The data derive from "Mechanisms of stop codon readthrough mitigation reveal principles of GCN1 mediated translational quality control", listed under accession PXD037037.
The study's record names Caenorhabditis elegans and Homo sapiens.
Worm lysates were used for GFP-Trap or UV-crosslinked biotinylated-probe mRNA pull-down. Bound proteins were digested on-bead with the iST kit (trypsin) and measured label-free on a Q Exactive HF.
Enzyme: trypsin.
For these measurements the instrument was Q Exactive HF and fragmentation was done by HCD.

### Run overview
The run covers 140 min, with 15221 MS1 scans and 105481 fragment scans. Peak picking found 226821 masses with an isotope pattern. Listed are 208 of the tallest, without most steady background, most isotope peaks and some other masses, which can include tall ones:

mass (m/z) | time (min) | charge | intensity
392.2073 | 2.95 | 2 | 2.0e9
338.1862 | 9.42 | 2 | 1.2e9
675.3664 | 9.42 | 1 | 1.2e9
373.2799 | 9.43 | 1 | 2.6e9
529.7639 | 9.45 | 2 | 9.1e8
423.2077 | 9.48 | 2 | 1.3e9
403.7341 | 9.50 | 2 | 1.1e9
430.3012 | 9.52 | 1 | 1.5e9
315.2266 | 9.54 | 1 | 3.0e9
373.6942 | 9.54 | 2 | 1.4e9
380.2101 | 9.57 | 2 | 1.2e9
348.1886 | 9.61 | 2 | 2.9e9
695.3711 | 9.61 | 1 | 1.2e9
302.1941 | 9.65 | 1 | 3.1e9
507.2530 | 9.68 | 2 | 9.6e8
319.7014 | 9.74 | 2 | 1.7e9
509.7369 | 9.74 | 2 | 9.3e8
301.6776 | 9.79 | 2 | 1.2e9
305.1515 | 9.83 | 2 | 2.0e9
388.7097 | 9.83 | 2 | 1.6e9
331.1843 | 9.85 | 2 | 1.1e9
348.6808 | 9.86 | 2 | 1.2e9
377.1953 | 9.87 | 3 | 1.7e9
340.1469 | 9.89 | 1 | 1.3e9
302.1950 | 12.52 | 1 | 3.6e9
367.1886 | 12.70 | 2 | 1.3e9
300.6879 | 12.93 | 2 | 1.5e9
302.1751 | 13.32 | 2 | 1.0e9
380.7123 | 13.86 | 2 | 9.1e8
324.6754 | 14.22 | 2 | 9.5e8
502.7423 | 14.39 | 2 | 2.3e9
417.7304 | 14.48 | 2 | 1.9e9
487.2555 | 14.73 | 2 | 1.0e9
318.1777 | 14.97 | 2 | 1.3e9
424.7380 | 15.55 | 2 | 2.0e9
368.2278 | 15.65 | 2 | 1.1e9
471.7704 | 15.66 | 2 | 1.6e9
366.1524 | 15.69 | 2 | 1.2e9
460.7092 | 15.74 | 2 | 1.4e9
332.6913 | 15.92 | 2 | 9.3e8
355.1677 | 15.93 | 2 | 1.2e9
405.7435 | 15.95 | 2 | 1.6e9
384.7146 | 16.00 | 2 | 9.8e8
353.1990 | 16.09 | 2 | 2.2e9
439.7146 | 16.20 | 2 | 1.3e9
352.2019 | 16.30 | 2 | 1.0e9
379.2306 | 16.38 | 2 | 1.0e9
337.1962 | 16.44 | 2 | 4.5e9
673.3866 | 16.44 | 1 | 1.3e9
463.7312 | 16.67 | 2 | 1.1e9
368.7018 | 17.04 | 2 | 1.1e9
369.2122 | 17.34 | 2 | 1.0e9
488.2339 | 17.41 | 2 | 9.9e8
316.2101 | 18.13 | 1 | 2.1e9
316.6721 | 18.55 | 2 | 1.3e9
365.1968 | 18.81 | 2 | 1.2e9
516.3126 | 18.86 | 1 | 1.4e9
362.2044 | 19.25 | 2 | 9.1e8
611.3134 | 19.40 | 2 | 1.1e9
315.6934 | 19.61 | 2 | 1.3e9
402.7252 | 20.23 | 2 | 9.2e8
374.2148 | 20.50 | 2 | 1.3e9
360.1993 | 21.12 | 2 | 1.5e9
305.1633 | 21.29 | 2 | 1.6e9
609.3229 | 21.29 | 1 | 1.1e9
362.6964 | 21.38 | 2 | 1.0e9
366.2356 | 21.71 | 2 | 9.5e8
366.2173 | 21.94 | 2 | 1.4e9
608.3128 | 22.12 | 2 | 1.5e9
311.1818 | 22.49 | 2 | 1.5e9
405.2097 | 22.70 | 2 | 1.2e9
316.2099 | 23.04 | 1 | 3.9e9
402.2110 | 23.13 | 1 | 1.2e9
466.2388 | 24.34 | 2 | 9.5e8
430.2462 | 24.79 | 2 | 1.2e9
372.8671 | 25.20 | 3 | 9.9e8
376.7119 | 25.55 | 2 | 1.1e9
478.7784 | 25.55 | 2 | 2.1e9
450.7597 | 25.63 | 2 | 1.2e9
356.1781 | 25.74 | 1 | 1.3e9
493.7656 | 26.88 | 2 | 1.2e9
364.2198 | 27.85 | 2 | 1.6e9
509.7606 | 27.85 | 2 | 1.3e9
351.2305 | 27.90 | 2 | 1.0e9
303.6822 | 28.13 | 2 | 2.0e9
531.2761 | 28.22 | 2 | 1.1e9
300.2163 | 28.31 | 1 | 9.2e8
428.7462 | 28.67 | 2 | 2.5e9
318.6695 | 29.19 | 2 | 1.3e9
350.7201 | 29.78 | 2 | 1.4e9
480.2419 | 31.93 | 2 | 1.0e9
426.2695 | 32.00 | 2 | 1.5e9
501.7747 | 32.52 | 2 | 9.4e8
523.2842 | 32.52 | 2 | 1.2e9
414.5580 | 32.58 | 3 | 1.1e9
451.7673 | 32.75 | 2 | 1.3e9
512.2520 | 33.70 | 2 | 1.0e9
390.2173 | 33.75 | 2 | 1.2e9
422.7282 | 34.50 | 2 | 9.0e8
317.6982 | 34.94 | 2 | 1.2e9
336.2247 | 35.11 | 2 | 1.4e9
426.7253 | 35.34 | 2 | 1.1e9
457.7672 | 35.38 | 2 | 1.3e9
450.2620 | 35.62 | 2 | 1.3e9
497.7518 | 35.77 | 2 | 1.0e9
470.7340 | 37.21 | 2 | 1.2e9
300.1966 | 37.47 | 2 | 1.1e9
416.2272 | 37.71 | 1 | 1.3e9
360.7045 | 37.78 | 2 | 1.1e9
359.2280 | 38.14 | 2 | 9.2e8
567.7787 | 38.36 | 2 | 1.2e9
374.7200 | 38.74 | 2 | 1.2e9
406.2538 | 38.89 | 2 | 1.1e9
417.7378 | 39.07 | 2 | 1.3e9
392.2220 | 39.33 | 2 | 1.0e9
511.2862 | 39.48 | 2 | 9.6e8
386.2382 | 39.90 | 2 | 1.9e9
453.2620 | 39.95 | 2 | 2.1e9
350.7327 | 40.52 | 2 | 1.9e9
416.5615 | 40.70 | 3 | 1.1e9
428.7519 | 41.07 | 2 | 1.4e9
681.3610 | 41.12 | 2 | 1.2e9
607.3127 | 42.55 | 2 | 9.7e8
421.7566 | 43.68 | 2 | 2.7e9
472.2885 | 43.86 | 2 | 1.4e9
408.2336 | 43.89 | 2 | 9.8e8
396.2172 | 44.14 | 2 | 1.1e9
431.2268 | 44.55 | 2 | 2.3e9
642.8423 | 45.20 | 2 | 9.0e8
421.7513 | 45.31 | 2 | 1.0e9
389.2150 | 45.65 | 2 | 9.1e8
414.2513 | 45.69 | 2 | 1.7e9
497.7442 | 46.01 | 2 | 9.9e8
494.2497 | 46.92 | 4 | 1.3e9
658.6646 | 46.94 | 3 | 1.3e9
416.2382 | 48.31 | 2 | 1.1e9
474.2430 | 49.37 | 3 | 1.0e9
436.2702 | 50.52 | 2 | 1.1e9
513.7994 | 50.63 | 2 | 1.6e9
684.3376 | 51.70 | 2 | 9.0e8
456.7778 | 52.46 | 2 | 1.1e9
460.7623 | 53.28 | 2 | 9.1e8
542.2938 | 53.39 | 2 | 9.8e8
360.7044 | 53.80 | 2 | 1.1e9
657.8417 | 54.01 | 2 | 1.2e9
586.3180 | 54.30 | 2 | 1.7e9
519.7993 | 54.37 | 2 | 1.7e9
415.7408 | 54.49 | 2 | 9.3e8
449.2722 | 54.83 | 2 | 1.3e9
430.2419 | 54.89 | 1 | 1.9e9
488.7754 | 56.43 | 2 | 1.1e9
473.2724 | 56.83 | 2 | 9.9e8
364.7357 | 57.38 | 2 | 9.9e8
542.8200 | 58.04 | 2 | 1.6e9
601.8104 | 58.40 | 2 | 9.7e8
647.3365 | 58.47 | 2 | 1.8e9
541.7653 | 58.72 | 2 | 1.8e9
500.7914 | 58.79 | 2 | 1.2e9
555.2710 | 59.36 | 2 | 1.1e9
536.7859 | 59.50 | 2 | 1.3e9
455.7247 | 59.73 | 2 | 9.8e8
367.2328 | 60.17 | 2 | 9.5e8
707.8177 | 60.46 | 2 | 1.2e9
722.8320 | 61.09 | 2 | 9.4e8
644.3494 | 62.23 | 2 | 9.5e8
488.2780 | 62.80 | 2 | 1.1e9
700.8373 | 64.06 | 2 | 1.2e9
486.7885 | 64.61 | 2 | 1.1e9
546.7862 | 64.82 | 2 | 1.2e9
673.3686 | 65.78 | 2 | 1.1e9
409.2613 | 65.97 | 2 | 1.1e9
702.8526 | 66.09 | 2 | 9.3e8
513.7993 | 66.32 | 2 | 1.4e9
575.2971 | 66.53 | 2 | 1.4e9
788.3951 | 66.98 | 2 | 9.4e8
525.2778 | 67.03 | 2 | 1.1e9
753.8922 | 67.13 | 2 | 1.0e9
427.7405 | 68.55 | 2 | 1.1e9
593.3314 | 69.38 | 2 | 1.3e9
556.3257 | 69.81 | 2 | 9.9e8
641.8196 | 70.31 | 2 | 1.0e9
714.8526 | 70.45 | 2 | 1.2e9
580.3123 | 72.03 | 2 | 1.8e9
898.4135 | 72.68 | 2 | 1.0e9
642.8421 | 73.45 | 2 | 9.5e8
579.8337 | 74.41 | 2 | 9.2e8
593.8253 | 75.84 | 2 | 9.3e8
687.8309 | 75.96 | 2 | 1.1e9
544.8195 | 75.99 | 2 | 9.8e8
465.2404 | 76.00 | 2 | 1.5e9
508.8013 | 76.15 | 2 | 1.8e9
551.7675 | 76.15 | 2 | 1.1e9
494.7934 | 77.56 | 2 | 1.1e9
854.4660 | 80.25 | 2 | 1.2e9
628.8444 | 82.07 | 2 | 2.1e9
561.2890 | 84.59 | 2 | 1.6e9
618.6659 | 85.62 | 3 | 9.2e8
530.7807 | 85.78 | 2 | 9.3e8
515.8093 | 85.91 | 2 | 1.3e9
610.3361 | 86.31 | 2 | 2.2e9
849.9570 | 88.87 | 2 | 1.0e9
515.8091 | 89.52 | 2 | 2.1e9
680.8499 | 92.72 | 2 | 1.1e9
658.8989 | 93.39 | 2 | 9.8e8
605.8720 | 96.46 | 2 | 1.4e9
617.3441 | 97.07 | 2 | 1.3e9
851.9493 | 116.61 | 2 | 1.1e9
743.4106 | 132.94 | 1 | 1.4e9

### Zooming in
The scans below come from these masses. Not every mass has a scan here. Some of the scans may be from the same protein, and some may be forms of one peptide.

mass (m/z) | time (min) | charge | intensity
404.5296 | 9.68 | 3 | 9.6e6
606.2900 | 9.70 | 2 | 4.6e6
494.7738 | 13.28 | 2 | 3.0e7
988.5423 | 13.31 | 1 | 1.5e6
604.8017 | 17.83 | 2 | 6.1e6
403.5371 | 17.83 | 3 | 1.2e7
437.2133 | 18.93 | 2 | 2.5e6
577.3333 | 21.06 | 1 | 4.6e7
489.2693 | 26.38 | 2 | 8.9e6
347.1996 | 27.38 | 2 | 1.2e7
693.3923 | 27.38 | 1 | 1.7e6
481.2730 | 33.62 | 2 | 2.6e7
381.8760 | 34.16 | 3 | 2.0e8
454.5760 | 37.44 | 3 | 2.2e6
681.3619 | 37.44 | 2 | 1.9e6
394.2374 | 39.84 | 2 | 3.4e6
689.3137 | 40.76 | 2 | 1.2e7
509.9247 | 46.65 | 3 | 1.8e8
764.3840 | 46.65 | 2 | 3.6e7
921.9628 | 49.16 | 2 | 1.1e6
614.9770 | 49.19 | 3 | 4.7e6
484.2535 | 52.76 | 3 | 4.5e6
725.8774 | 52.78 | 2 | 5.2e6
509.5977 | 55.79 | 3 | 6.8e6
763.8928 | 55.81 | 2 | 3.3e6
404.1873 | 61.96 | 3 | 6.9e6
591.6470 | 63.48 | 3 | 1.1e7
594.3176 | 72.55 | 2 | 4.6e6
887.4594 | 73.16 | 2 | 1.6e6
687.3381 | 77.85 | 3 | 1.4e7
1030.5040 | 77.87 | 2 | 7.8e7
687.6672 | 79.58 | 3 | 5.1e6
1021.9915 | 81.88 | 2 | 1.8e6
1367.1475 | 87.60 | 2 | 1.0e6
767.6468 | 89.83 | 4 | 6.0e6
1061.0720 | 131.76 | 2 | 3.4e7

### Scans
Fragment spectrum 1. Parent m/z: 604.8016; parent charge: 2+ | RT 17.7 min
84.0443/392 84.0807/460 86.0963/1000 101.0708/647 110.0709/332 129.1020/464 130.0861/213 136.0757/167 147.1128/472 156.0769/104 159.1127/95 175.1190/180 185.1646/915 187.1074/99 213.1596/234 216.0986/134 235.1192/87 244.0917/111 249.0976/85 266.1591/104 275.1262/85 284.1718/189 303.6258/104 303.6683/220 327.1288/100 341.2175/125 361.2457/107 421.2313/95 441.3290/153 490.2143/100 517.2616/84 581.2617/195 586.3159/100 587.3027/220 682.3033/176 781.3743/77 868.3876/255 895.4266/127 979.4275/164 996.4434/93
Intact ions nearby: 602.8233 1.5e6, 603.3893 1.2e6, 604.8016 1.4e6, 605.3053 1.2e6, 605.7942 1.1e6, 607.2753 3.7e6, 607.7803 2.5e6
Rank 1: VIQWC[Carbamidomethyl]THHK - very strong, 98%
Source protein: S-phase kinase-associated protein 1 (SKP1, P63208, Homo sapiens)
Annotated peaks:
84.0443: immonium Q-NH3
84.0807: immonium K-NH3
86.0963: immonium L/I
101.0708: immonium Q
110.0709: immonium H
129.1020: y1-H2O
130.0861: y1-NH3
147.1128: y1
185.1646: a2
213.1596: b2
266.1591: y2-H2O
275.1262: int. HH
284.1718: y2
341.2175: b3
421.2313: y3
490.2143: y7-NH3²⁺
682.3033: y5
868.3876: y6
979.4275: y7-NH3
996.4434: y7

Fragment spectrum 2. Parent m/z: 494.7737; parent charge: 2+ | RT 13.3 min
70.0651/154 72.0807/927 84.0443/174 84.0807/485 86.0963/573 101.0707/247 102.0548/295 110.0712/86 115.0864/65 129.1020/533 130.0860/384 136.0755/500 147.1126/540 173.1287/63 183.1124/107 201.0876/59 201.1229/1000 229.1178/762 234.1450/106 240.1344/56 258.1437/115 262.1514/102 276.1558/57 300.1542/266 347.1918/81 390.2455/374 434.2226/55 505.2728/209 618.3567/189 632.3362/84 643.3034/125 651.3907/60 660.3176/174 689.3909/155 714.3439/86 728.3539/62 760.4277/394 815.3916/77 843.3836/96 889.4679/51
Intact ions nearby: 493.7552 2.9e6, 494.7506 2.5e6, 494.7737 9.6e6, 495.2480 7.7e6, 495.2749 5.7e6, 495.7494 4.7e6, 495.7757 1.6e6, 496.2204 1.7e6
Rank 1: VEAALDSRK - very strong, 99%
Source protein: Small ribosomal subunit protein mS26 (MRPS26, Q9BYN8, Homo sapiens)
Annotated peaks:
72.0807: immonium V
84.0443: immonium E-H2O
84.0807: immonium K-NH3
86.0963: immonium L/I
102.0548: immonium E
129.1020: y1-H2O
130.0860: y1-NH3
147.1126: y1
201.0876: int. EA
201.1229: a2
229.1178: b2
300.1542: b3
390.2455: y3
505.2728: y4
618.3567: y5
689.3909: y6
760.4277: y7
889.4679: y8

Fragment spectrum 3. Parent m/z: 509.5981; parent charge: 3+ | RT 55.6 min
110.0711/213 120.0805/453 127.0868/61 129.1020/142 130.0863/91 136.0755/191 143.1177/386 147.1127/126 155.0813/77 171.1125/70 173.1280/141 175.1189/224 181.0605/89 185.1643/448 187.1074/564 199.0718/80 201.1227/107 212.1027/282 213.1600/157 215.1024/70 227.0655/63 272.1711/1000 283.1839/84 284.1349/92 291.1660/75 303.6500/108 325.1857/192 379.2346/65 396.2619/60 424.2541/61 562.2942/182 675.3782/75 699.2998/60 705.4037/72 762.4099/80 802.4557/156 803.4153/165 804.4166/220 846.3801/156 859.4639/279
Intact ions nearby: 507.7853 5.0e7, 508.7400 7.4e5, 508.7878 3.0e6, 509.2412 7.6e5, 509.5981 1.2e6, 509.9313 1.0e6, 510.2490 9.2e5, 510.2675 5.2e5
Rank 1: EDPNLVPSISNK[Carboxymethyl]R - weak, 40%
Source protein: Cytochrome c oxidase subunit 5B, mitochondrial (COX5B, P10606, Homo sapiens), if the peptide is right
Annotated peaks:
175.1189: y1
227.0655: b2-H2O
562.2942: y4
675.3782: y5
762.4099: y6
859.4639: y7

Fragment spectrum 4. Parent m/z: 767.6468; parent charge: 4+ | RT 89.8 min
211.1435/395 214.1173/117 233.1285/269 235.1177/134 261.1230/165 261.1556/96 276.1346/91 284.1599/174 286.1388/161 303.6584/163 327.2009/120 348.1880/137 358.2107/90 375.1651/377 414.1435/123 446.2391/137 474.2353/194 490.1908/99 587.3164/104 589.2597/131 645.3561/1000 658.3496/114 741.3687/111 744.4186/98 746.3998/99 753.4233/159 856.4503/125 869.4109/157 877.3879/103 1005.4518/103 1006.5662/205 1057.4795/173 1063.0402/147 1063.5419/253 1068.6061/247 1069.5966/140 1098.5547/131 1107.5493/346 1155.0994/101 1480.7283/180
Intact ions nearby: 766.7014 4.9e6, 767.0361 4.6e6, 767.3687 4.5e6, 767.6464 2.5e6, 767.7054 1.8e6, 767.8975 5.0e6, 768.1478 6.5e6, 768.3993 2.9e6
Rank 1: GLDPYNVLAPK[Carboxymethyl]GASGTREDPNLVPSISNK - very weak, 35%
Source protein: Cytochrome c oxidase subunit 5B, mitochondrial (COX5B, P10606, Homo sapiens), if the peptide is right
Annotated peaks:
261.1556: y2
284.1599: int. VPS
286.1388: b3
327.2009: int. NVL
348.1880: y3
375.1651: int. PYN
474.2353: int. PYNV
490.1908: int. DPYN
587.3164: int. PYNVL
645.3561: y6
658.3496: int. PYNVLA
741.3687: b7-H2O
744.4186: y7
1063.0402: y20²⁺
1063.5419: y20²⁺ iso1
1068.6061: y10
1098.5547: y21²⁺
1155.0994: y22²⁺
1480.7283: b15-H2O

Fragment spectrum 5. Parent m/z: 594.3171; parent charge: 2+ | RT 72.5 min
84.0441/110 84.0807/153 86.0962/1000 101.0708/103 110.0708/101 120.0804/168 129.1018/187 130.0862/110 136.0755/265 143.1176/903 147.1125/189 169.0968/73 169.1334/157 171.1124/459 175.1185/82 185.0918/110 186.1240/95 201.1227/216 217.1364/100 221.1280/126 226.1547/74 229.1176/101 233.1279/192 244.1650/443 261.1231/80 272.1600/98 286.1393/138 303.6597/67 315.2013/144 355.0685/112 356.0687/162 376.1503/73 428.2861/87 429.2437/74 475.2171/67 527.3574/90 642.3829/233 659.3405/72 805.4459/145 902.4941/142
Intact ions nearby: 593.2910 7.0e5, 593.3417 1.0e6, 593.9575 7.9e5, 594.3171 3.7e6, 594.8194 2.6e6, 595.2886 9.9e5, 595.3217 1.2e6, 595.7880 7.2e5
Rank 1: GLDPYN[Deamidated]VLAPK - very strong, 99%
Source protein: Cytochrome c oxidase subunit 5B, mitochondrial (COX5B, P10606, Homo sapiens)
Annotated peaks:
84.0807: immonium K-NH3
86.0962: immonium L/I
129.1018: y1-H2O
130.0862: y1-NH3
136.0755: immonium Y
143.1176: a2
147.1125: y1
169.0968: int. AP
171.1124: b2
201.1227: int. LD-CO
226.1547: y2-H2O
229.1176: int. LD
233.1279: int. PY-CO
244.1650: y2
261.1231: int. PY
286.1393: b3
315.2013: y3
376.1503: int. DPY
428.2861: y4
475.2171: int. PYN[Deamidated]V
527.3574: y5
642.3829: y6
659.3405: int. PYN[Deamidated]VLA
805.4459: y7
902.4941: y8

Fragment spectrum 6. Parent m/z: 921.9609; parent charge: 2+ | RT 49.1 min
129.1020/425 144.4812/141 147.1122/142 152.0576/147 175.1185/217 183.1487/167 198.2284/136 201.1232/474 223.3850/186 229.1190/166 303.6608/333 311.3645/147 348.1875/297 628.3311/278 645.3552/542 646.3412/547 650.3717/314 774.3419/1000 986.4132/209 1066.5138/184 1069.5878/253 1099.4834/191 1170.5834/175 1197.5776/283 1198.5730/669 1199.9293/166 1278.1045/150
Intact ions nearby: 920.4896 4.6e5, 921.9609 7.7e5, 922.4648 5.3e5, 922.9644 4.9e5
Rank 1: GASGTREDPN[Deamidated]LVPSISNK - strong, 90%
Source protein: Cytochrome c oxidase subunit 5B, mitochondrial (COX5B, P10606, Homo sapiens)
Annotated peaks:
129.1020: y1-H2O
147.1122: y1
201.1232: int. SI
229.1190: int. N[Deamidated]L
348.1875: y3
628.3311: y6-NH3
645.3552: y6
774.3419: b8
986.4132: b10
1069.5878: y10
1099.4834: b11
1198.5730: b12

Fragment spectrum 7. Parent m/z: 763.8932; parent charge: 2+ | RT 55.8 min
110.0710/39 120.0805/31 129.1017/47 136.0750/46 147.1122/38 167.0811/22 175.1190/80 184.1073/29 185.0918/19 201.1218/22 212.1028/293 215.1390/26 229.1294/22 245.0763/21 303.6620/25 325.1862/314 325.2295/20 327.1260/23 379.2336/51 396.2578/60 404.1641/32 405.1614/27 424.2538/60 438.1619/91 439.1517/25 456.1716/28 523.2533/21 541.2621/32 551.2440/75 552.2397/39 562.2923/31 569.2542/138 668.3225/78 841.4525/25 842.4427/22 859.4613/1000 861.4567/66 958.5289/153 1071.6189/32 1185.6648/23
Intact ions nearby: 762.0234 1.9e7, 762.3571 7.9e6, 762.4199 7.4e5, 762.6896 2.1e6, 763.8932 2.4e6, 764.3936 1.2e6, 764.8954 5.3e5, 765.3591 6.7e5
Rank 1: EDPNLVPSISNK[Carboxymethyl]R - moderate, 70%
Source protein: Cytochrome c oxidase subunit 5B, mitochondrial (COX5B, P10606, Homo sapiens), if the peptide is right
Annotated peaks:
167.0811: int. PS-H2O
175.1190: y1
184.1073: int. PN-CO
185.0918: int. PS
201.1218: int. SI
212.1028: int. PN
245.0763: b2
325.1862: int. PNL
424.2538: int. PNLV
438.1619: b4-H2O
456.1716: b4
541.2621: a5
551.2440: b5-H2O
562.2923: y4
569.2542: b5
668.3225: b6
841.4525: y7-H2O
842.4427: y7-NH3
859.4613: y7
958.5289: y8
1071.6189: y9
1185.6648: y10

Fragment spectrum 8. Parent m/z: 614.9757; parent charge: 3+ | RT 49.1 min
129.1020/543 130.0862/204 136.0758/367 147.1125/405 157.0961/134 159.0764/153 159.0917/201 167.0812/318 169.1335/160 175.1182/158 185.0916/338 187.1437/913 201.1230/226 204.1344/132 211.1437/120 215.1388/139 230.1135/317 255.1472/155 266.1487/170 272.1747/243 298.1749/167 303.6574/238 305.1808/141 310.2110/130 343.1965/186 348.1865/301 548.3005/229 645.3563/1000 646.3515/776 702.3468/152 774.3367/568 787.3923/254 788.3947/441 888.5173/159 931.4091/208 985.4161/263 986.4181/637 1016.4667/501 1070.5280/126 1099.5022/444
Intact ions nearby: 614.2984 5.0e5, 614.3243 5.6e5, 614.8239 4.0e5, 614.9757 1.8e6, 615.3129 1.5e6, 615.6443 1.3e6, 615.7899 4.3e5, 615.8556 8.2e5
Rank 1: GASGTREDPN[Deamidated]LVPSISNK - weak, 40%
Source protein: Cytochrome c oxidase subunit 5B, mitochondrial (COX5B, P10606, Homo sapiens), if the peptide is right
Annotated peaks:
129.1020: y1-H2O
130.0862: y1-NH3
147.1125: y1
298.1749: int. PSI
310.2110: int. LVP
348.1865: y3
548.3005: y5
645.3563: y6
774.3367: b8
986.4181: b10
1099.5022: b11

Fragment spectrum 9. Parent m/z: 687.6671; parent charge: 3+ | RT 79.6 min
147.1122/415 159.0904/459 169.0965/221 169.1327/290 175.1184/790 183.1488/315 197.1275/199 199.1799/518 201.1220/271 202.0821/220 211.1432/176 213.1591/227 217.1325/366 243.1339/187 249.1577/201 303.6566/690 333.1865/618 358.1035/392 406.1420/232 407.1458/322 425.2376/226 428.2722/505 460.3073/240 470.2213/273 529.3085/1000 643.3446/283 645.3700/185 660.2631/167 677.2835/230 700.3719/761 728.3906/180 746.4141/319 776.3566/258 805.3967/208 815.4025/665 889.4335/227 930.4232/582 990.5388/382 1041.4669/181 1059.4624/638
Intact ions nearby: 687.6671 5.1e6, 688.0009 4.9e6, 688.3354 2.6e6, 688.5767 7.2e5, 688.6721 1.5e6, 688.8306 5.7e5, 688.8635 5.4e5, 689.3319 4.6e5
Rank 1: FDSNNVVLIEDN[Deamidated]GNPVGTR - very strong, 99%
Source protein: Large ribosomal subunit protein uL14m (MRPL14, Q6P1L8, Homo sapiens)
Annotated peaks:
169.1327: int. PV-CO
175.1184: y1
197.1275: int. PV
202.0821: int. SN
213.1591: int. VL
243.1339: int. IE
333.1865: y3
529.3085: y5
643.3446: y6
660.2631: b6-NH3
677.2835: b6
700.3719: y7
776.3566: b7
815.4025: y8
889.4335: b8
930.4232: y9
1041.4669: y10-H2O
1059.4624: y10

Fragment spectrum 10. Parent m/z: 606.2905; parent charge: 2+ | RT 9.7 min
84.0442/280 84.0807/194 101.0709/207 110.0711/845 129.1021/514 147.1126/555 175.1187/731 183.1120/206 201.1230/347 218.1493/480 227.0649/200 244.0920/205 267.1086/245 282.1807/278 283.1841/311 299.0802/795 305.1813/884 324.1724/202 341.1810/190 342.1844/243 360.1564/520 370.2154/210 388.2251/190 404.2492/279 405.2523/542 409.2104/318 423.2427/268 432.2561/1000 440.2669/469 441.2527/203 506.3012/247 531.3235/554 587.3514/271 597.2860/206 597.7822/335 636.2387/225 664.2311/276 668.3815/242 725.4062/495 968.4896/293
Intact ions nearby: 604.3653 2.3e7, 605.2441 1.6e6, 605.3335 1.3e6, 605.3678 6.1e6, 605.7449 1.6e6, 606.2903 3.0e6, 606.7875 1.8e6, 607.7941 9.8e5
Rank 1: QDGGEGHVGTVR - very strong, 99%
Source protein: E3 ubiquitin-protein ligase MIB1 (MIB1, Q86YT6, Homo sapiens)
Annotated peaks:
84.0442: immonium E-H2O
101.0709: a1
110.0711: immonium H
175.1187: y1
227.0649: b2-NH3
244.0920: b2
432.2561: y4
531.3235: y5
597.2860: precursor-H2O²⁺
597.7822: precursor-NH3²⁺
664.2311: b7-NH3
668.3815: y6
725.4062: y7
968.4896: y10

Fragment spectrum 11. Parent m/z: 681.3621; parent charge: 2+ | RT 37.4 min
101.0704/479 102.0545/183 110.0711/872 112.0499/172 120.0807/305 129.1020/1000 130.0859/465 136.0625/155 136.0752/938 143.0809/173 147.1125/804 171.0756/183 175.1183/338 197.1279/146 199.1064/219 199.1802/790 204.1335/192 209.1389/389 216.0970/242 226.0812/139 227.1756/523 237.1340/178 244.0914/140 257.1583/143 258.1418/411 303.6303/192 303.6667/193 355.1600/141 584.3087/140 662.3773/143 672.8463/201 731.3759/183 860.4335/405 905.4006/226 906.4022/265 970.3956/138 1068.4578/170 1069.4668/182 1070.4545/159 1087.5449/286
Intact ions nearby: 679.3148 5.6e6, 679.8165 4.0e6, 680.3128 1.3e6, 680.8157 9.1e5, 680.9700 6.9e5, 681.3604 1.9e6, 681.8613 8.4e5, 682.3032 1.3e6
Rank 1: QRVEAFELNQK - very strong, 99%
Source protein: Centriole and centriolar satellite protein OFD1 (OFD1, O75665, Homo sapiens)
Annotated peaks:
101.0704: a1
102.0545: immonium E
120.0807: immonium F
129.1020: y1-H2O
130.0859: y1-NH3
147.1125: y1
257.1583: y2-H2O
258.1418: y2-NH3
584.3087: b5
672.8463: precursor-NH3²⁺
731.3759: b6
860.4335: b7
1087.5449: b9

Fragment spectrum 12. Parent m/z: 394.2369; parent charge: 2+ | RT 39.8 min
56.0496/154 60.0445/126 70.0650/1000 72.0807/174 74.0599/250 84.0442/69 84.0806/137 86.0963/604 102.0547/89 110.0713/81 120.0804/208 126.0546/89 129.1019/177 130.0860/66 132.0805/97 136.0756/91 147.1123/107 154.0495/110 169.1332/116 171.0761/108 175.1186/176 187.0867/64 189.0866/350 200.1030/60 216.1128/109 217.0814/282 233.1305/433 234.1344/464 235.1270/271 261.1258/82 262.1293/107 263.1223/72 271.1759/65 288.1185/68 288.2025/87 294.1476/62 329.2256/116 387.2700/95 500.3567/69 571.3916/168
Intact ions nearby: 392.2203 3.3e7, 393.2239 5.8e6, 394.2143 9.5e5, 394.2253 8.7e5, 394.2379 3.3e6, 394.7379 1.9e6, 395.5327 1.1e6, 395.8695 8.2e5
Rank 1: SEALVLR - strong, 95%; SEALVIR - very weak, 5%
I/L variants: identical fragment masses.
Source protein: Centriole and centriolar satellite protein OFD1 (OFD1, O75665, Homo sapiens) (or a close relative)
Annotated peaks (best match):
60.0445: a1
72.0807: immonium V
84.0442: immonium E-H2O
86.0963: immonium L/I
102.0547: immonium E
175.1186: y1
189.0866: a2
217.0814: b2
271.1759: y2-NH3
288.1185: b3
288.2025: y2
387.2700: y3
500.3567: y4
571.3916: y5

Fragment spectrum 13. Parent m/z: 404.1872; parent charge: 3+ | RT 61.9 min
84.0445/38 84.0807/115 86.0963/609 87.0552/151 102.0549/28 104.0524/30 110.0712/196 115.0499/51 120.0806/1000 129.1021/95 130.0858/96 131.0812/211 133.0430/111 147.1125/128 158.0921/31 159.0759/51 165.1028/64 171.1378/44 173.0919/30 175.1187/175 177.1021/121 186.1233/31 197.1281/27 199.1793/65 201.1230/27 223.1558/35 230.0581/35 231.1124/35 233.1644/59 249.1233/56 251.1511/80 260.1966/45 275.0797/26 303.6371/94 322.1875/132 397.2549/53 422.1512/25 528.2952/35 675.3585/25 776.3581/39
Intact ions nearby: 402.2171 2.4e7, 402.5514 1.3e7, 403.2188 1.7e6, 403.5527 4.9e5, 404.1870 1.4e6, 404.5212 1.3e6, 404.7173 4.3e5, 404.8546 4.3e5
Rank 1: GGFC[Carbamidomethyl]NFMHLK - very strong, 99%
Source protein: Splicing factor U2AF 35 kDa subunit (U2AF1, Q01081, Homo sapiens)
Annotated peaks:
84.0807: immonium K-NH3
86.0963: immonium L/I
87.0552: a2
104.0524: immonium M
110.0712: immonium H
115.0499: b2
120.0806: immonium F
129.1021: y1-H2O
130.0858: y1-NH3
133.0430: immonium C(cam)
147.1125: y1
223.1558: int. HL-CO
251.1511: int. HL
260.1966: y2
275.0797: int. C[Carbamidomethyl]N
397.2549: y3
422.1512: b4
528.2952: y4
675.3585: y5

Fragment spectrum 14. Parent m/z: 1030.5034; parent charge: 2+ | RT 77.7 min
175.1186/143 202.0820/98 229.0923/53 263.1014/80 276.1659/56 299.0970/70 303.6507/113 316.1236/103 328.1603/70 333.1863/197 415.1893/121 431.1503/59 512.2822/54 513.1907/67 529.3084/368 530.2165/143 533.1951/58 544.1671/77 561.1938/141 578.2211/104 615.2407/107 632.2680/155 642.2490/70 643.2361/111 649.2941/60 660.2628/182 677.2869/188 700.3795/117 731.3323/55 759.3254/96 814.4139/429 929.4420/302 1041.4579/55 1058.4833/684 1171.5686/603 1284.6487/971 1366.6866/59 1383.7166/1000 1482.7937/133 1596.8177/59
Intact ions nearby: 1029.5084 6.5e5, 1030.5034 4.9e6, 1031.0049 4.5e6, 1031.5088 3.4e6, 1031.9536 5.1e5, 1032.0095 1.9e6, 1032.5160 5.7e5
Relative to scan 9, the neutral mass is about 0.99 Da lighter. Shared peaks include scan 9's b6, y1, y3, y5 and y7. Shifted by that mass: scan 9's y8 to 814.4139, y9 to 929.4420, y10 to 1058.4833.
Rank 1: FDSNNVVLIEDNGNPVGTR - very strong, 99%
Source protein: Large ribosomal subunit protein uL14m (MRPL14, Q6P1L8, Homo sapiens)
Annotated peaks:
175.1186: y1
202.0820: int. SN
229.0923: int. NN
263.1014: b2
276.1659: y2
316.1236: int. SNN
328.1603: int. NNV
333.1863: y3
415.1893: int. SNNV
431.1503: int. DSNN
512.2822: y5-NH3
529.3084: y5
561.1938: b5-NH3
578.2211: b5
649.2941: a6
660.2628: b6-NH3
677.2869: b6
700.3795: y7
759.3254: b7-NH3
814.4139: y8
929.4420: y9
1041.4579: y10-NH3
1058.4833: y10
1171.5686: y11
1284.6487: y12
1366.6866: y13-NH3
1383.7166: y13
1482.7937: y14
1596.8177: y15

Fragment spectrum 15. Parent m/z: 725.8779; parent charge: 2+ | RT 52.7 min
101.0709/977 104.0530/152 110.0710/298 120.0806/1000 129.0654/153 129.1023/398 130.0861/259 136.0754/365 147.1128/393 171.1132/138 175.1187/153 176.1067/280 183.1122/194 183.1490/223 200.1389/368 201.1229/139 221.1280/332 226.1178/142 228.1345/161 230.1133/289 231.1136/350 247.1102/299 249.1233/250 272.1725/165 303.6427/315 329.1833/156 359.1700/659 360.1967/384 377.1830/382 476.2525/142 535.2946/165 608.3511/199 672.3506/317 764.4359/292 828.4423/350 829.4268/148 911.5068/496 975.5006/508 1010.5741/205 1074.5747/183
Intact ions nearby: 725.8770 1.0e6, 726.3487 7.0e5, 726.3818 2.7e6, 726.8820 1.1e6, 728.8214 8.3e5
Rank 1: FTQVFGVHQM[Oxidation]LK - very strong, 99%
Source protein: Transmembrane protein 186 (TMEM186, Q96B77, Homo sapiens)
Annotated peaks:
101.0709: immonium Q
104.0530: immonium M
110.0710: immonium H
120.0806: immonium F
129.1023: y1-H2O
130.0861: y1-NH3
147.1128: y1
200.1389: int. QV-CO
221.1280: a2
228.1345: int. QV
230.1133: int. TQ
231.1136: b2-H2O
249.1233: b2
329.1833: int. TQV
359.1700: b3-H2O
377.1830: b3
476.2525: b4
535.2946: y4
608.3511: y5-CH4SO
672.3506: y5
828.4423: y7
911.5068: y8-CH4SO
975.5006: y8
1010.5741: y9-CH4SO
1074.5747: y9

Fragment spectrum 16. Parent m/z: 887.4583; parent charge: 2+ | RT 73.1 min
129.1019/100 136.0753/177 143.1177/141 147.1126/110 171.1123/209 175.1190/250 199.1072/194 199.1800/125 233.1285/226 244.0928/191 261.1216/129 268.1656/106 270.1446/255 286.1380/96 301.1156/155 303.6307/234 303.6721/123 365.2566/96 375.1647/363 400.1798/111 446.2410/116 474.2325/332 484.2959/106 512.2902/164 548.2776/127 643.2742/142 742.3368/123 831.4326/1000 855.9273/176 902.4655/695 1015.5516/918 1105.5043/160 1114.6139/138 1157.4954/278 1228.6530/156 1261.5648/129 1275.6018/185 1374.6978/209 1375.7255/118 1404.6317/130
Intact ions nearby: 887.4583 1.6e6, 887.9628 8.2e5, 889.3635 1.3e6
Against scan 5, this peptide measures about 586.28 Da heavier. Shared peaks include that scan's b2 and b3. Moved by the same mass: scan 5's y6 to 1228.6530 (y12 here).
Rank 1: GLDPYNVLAPK[Carboxymethyl]GASGTR - moderate, 75%
Source protein: Cytochrome c oxidase subunit 5B, mitochondrial (COX5B, P10606, Homo sapiens), if the peptide is right
Annotated peaks:
136.0753: immonium Y
143.1177: a2
171.1123: b2
175.1190: y1
233.1285: int. PY-CO
261.1216: int. PY
286.1380: b3
375.1647: int. PYN
474.2325: y5-NH3
548.2776: y6
643.2742: b6-NH3
742.3368: b7-NH3
831.4326: y8
902.4655: y9
1015.5516: y10
1114.6139: y11
1228.6530: y12
1374.6978: y13-NH3

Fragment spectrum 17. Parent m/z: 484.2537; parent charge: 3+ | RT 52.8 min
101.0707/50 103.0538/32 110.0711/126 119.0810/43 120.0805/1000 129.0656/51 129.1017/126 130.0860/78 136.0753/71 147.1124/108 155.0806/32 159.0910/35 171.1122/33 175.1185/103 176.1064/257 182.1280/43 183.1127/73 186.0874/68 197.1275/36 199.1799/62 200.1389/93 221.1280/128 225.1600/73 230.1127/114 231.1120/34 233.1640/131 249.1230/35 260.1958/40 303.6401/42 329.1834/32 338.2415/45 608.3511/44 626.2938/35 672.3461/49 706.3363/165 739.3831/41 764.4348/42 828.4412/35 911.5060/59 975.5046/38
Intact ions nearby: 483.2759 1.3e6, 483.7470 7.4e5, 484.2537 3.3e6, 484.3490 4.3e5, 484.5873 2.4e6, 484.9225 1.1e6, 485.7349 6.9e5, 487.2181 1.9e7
Same neutral mass as scan 15, at another charge and at about the same time. Recurring here: scan 15's b2, y1, y5, y7 and y8.
Rank 1: FTQVFGVHQM[Oxidation]LK - very strong, 99%
Source protein: Transmembrane protein 186 (TMEM186, Q96B77, Homo sapiens)
Annotated peaks:
101.0707: immonium Q
110.0711: immonium H
120.0805: immonium F
129.1017: y1-H2O
130.0860: y1-NH3
147.1124: y1
221.1280: a2
230.1127: int. TQ
231.1120: b2-H2O
249.1230: b2
260.1958: y2
329.1834: int. TQV
608.3511: y5-CH4SO
672.3461: y5
764.4348: y7-CH4SO
828.4412: y7
911.5060: y8-CH4SO
975.5046: y8

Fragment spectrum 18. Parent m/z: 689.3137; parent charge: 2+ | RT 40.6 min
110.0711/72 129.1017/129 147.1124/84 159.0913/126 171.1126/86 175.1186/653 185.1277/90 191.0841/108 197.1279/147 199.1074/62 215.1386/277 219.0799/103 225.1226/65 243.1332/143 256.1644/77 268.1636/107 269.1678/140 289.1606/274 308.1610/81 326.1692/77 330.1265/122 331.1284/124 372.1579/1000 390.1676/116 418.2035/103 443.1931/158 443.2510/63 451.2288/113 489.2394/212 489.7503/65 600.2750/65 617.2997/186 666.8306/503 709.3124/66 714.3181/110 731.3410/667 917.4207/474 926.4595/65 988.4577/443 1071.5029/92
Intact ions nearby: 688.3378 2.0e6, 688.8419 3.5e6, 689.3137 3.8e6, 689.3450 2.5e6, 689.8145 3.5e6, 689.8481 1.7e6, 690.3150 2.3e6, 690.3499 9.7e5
Rank 1: ELM[Oxidation]AWNQAENR - very strong, 99%
Source protein: Small ribosomal subunit protein mS26 (MRPS26, Q9BYN8, Homo sapiens)
Annotated peaks:
159.0913: immonium W
175.1186: y1
191.0841: int. M[Oxidation]A-CO
215.1386: a2
219.0799: int. M[Oxidation]A
225.1226: b2-H2O
243.1332: b2
289.1606: y2
326.1692: b3-CH4SO
372.1579: b3-H2O
390.1676: b3
418.2035: y3
443.1931: b4-H2O
489.2394: y4
600.2750: y5-NH3
617.2997: y5
714.3181: y6-NH3
731.3410: y6
917.4207: y7
988.4577: y8

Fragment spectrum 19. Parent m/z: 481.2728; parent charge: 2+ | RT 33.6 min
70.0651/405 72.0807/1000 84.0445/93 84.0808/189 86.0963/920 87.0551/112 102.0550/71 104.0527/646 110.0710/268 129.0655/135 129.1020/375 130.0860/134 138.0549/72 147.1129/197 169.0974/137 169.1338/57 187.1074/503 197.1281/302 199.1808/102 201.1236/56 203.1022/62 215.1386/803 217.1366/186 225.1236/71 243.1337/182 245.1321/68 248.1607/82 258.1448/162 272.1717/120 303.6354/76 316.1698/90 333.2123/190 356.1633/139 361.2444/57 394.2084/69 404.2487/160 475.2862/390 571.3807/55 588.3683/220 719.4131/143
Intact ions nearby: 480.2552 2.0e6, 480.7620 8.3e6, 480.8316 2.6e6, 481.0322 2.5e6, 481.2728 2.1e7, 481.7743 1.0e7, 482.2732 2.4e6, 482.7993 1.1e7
Rank 1: EIMLAAK[Carboxymethyl]K - moderate, 75%
Source protein: Cytochrome c oxidase subunit 5B, mitochondrial (COX5B, P10606, Homo sapiens), if the peptide is right
Annotated peaks:
84.0445: immonium E-H2O
84.0808: immonium K-NH3
86.0963: immonium L/I
102.0550: a1
104.0527: immonium M
129.1020: y1-H2O
130.0860: y1-NH3
147.1129: y1
215.1386: a2
217.1366: int. IM-CO
225.1236: b2-H2O
243.1337: b2
245.1321: int. IM
258.1448: int. AK[Carboxymethyl]
316.1698: int. MLA
333.2123: y2
356.1633: b3-H2O
404.2487: y3
475.2862: y4
588.3683: y5
719.4131: y6

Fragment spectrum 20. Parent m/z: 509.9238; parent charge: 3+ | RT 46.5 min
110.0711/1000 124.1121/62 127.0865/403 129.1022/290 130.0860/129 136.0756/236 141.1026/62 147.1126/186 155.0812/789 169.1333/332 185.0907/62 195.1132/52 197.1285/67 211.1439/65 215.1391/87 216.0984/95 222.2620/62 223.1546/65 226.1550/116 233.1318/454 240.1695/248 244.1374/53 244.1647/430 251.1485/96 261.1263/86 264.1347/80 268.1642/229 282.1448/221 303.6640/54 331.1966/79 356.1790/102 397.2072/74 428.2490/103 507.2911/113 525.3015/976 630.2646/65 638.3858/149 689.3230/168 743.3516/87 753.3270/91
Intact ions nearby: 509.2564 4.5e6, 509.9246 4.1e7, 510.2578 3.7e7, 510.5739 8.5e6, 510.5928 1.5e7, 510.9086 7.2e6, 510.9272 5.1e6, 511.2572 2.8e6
Rank 1: M[Oxidation]LNTNYHLPPSPK - very strong, 99%
Source protein: ATP synthase F(0) complex subunit 8 (MT-ATP8, P03928, Homo sapiens)
Annotated peaks:
110.0711: immonium H
129.1022: y1-H2O
130.0860: y1-NH3
136.0756: immonium Y
147.1126: y1
185.0907: int. PS
195.1132: int. PP
197.1285: b2-CH4SO
211.1439: int. LP
216.0984: int. NT
223.1546: int. HL-CO
226.1550: y2-H2O
233.1318: a2
244.1647: y2
251.1485: int. HL
261.1263: b2
264.1347: int. PPS-H2O
282.1448: int. PPS
331.1966: y3
428.2490: y4
507.2911: y5-H2O
525.3015: y5
638.3858: y6
689.3230: b6-CH4SO
753.3270: b6

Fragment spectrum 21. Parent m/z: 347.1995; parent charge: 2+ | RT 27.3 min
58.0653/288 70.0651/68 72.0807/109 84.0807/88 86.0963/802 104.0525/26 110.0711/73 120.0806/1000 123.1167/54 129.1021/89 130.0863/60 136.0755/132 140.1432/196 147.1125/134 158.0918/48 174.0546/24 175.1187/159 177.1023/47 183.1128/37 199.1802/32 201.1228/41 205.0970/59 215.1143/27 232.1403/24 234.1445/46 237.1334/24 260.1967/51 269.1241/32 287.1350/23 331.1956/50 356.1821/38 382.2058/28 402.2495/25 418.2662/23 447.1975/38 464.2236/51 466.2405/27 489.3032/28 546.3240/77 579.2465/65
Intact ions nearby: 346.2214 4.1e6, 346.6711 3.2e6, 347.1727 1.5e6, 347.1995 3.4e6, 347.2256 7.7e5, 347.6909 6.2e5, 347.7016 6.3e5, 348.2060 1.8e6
Rank 1: FGAGTLK - very strong, 99%
Source protein: Rab-like protein 3 (RABL3, Q5HYI8, Homo sapiens)
Annotated peaks:
84.0807: immonium K-NH3
86.0963: immonium L/I
120.0806: immonium F
129.1021: y1-H2O
130.0863: y1-NH3
147.1125: y1
177.1023: a2
201.1228: y4-NH3²⁺
205.0970: b2
260.1967: y2
287.1350: int. GAGT
418.2662: y4
489.3032: y5
546.3240: y6

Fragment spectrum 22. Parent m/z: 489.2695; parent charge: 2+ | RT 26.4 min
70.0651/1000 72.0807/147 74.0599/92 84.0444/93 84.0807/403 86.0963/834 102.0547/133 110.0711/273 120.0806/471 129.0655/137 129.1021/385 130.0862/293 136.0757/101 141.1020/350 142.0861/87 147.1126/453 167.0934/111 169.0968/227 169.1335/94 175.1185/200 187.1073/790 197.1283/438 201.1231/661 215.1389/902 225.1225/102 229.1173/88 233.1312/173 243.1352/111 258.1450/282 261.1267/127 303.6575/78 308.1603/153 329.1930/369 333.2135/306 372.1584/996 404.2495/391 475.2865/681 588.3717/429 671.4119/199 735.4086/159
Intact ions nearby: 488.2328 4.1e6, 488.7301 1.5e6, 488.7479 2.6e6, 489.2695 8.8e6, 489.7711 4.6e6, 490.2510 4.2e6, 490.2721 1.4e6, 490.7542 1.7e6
Rank 1: EIM[Oxidation]LAAK[Carboxymethyl]K - moderate, 75%
Source protein: Cytochrome c oxidase subunit 5B, mitochondrial (COX5B, P10606, Homo sapiens), if the peptide is right
Annotated peaks:
84.0444: immonium E-H2O
84.0807: immonium K-NH3
86.0963: immonium L/I
102.0547: a1
129.1021: y1-H2O
130.0862: y1-NH3
147.1126: y1
215.1389: a2
225.1225: b2-H2O
233.1312: int. IM[Oxidation]-CO
243.1352: b2
258.1450: int. AK[Carboxymethyl]
261.1267: int. IM[Oxidation]
333.2135: y2
372.1584: b3-H2O
404.2495: y3
475.2865: y4
588.3717: y5
671.4119: y6-CH4SO
735.4086: y6

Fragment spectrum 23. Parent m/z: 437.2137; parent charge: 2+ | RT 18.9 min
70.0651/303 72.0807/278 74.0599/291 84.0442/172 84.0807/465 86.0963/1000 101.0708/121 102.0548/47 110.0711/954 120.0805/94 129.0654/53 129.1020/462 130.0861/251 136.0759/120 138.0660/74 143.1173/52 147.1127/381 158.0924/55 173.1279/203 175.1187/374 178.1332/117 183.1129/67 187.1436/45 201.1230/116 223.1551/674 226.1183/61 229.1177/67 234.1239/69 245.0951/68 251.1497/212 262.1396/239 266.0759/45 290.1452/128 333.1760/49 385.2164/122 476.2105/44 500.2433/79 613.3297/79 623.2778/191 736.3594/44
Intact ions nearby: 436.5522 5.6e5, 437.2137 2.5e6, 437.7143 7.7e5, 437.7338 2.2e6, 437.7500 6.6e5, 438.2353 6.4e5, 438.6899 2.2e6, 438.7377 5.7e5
Rank 1: HIFGEDR - very strong, 99%
Source protein: Centriole and centriolar satellite protein OFD1 (OFD1, O75665, Homo sapiens)
Annotated peaks:
84.0442: immonium E-H2O
86.0963: immonium L/I
102.0548: immonium E
110.0711: immonium H
120.0805: immonium F
158.0924: y1-NH3
175.1187: y1
223.1551: a2
251.1497: b2
290.1452: y2
476.2105: y4
623.2778: y5
736.3594: y6

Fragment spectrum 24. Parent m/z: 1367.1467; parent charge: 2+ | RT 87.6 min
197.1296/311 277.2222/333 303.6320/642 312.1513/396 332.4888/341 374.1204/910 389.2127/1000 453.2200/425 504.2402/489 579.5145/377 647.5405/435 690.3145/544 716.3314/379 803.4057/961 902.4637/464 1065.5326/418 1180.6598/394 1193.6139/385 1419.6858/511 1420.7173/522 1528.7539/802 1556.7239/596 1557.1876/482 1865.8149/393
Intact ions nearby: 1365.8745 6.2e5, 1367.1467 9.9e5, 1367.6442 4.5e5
Rank 1: VTEIQDWSASSPHSAAYVLWDNGAK via the M+1 peak - strong, 85%
Source protein: E3 ubiquitin-protein ligase MIB1 (MIB1, Q86YT6, Homo sapiens)
Annotated peaks:
312.1513: b3-H2O
389.2127: y4
504.2402: y5
690.3145: y6
803.4057: y7
902.4637: y8
1065.5326: y9
1528.7539: y14

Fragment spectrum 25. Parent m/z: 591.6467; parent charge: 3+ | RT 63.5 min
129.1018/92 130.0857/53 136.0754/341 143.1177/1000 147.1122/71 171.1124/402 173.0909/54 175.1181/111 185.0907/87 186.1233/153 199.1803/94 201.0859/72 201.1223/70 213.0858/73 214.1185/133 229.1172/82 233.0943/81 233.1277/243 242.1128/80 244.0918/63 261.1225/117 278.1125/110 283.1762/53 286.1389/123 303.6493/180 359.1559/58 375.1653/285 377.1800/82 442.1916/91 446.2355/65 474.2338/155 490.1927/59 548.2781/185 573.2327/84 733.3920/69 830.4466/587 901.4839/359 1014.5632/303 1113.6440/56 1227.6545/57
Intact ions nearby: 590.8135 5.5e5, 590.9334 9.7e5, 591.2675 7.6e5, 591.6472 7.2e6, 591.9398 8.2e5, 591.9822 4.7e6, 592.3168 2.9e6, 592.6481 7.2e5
Rank 1: GLDPYNVLAPK[Carbamidomethyl]GASGTR - moderate, 75%
Source protein: Cytochrome c oxidase subunit 5B, mitochondrial (COX5B, P10606, Homo sapiens), if the peptide is right
Annotated peaks:
136.0754: immonium Y
143.1177: a2
171.1124: b2
175.1181: y1
185.0907: int. DP-CO
186.1233: int. NV-CO
201.1223: int. LD-CO
213.0858: int. DP
214.1185: int. NV
229.1172: int. LD
233.1277: int. PY-CO
261.1225: int. PY
278.1125: int. YN
283.1762: int. PK[Carbamidomethyl]
286.1389: b3
375.1653: int. PYN
377.1800: int. YNV
474.2338: y5-NH3
490.1927: int. DPYN
548.2781: y6
733.3920: y7
830.4466: y8
901.4839: y9
1014.5632: y10
1113.6440: y11

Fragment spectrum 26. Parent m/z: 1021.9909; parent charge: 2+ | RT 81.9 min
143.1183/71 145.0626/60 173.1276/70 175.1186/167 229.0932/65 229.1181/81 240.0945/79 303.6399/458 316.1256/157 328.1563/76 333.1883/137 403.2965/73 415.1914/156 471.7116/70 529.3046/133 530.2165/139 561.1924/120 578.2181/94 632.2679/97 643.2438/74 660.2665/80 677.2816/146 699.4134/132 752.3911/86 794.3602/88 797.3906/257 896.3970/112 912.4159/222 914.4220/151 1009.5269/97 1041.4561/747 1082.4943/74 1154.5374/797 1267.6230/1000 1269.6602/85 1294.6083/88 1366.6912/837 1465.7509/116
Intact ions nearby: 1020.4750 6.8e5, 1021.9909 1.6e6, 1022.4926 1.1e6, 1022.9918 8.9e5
Rank 1: FDSNNVVLIEDN[Ammonia-loss]GNPVGTR - very weak, 35%; FDSNNVVLIEDNGN[Ammonia-loss]PVGTR - very weak, 35%
The fragments leave the site open.
Source protein: Large ribosomal subunit protein uL14m (MRPL14, Q6P1L8, Homo sapiens), if the peptide is right
Annotated peaks (best match):
175.1186: y1
229.0932: int. NN
316.1256: int. SNN
333.1883: y3
415.1914: int. SNNV
529.3046: y5
561.1924: b5-NH3
578.2181: b5
660.2665: b6-NH3
677.2816: b6
797.3906: y8
912.4159: y9
1041.4561: y10
1154.5374: y11
1267.6230: y12
1366.6912: y13
1465.7509: y14

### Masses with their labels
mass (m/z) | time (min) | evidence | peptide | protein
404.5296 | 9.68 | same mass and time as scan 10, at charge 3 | QDGGEGHVGTVR | MIB1
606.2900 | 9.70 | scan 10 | QDGGEGHVGTVR | MIB1
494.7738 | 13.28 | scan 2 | VEAALDSRK | MRPS26
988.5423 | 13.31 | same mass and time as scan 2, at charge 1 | VEAALDSRK | MRPS26
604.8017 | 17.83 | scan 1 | VIQWC[Carbamidomethyl]THHK | SKP1
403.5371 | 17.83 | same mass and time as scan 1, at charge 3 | VIQWC[Carbamidomethyl]THHK | SKP1
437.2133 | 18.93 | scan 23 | HIFGEDR | OFD1
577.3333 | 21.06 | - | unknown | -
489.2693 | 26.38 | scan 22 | EIM[Oxidation]LAAK[Carboxymethyl]K (uncertain) | COX5B, if the peptide is right
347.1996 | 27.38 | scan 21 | FGAGTLK | RABL3
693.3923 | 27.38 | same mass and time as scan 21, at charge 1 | FGAGTLK | RABL3
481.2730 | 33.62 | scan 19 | EIMLAAK[Carboxymethyl]K (uncertain) | COX5B, if the peptide is right
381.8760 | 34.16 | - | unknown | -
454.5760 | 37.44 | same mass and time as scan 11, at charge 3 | QRVEAFELNQK | OFD1
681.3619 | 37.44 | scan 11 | QRVEAFELNQK | OFD1
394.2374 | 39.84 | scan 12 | SEALVLR | OFD1 (or a close relative)
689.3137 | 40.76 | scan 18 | ELM[Oxidation]AWNQAENR | MRPS26
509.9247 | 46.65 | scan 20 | M[Oxidation]LNTNYHLPPSPK | MT-ATP8
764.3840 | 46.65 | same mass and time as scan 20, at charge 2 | M[Oxidation]LNTNYHLPPSPK | MT-ATP8
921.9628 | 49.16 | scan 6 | GASGTREDPN[Deamidated]LVPSISNK | COX5B
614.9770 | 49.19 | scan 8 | GASGTREDPN[Deamidated]LVPSISNK (only a guess) | COX5B, if the peptide is right
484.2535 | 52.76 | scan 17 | FTQVFGVHQM[Oxidation]LK | TMEM186
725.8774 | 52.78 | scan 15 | FTQVFGVHQM[Oxidation]LK | TMEM186
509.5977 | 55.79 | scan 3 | EDPNLVPSISNK[Carboxymethyl]R (only a guess) | COX5B, if the peptide is right
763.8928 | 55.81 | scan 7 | EDPNLVPSISNK[Carboxymethyl]R (uncertain) | COX5B, if the peptide is right
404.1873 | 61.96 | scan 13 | GGFC[Carbamidomethyl]NFMHLK | U2AF1
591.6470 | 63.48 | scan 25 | GLDPYNVLAPK[Carbamidomethyl]GASGTR (uncertain) | COX5B, if the peptide is right
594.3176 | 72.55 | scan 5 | GLDPYN[Deamidated]VLAPK | COX5B
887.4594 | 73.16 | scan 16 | GLDPYNVLAPK[Carboxymethyl]GASGTR (uncertain) | COX5B, if the peptide is right
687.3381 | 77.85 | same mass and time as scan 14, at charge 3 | FDSNNVVLIEDNGNPVGTR | MRPL14
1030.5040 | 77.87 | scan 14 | FDSNNVVLIEDNGNPVGTR | MRPL14
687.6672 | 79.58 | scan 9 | FDSNNVVLIEDN[Deamidated]GNPVGTR | MRPL14
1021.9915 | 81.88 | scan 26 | FDSNNVVLIEDN[Ammonia-loss]GNPVGTR (only a guess) | MRPL14, if the peptide is right
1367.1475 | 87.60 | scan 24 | VTEIQDWSASSPHSAAYVLWDNGAK via the M+1 peak | MIB1
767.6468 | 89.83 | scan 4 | GLDPYNVLAPK[Carboxymethyl]GASGTREDPNLVPSISNK (only a guess) | COX5B, if the peptide is right
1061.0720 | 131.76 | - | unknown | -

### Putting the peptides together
- Scans 2 and 18: 2 peptides of Small ribosomal subunit protein mS26 (MRPS26, Q9BYN8, Homo sapiens). These scans cover residues 104-114 and 177-185 of its 205 residues.
- Scans 5 and 6: 2 peptides of Cytochrome c oxidase subunit 5B, mitochondrial (COX5B, P10606, Homo sapiens). These scans cover residues 58-86 of its 129 residues. Scans 3, 4, 7, 8, 16, 19, 22 and 25 may belong here too.
- Scans 10 and 24: 2 peptides of E3 ubiquitin-protein ligase MIB1 (MIB1, Q86YT6, Homo sapiens). These scans cover residues 29-40 and 178-202 of its 1006 residues.
- Scans 11, 12 and 23: 3 peptides of Centriole and centriolar satellite protein OFD1 (OFD1, O75665, Homo sapiens). These scans cover residues 257-263, 305-315 and 690-696 of its 1012 residues. 1 of the peptides could also come from a close relative.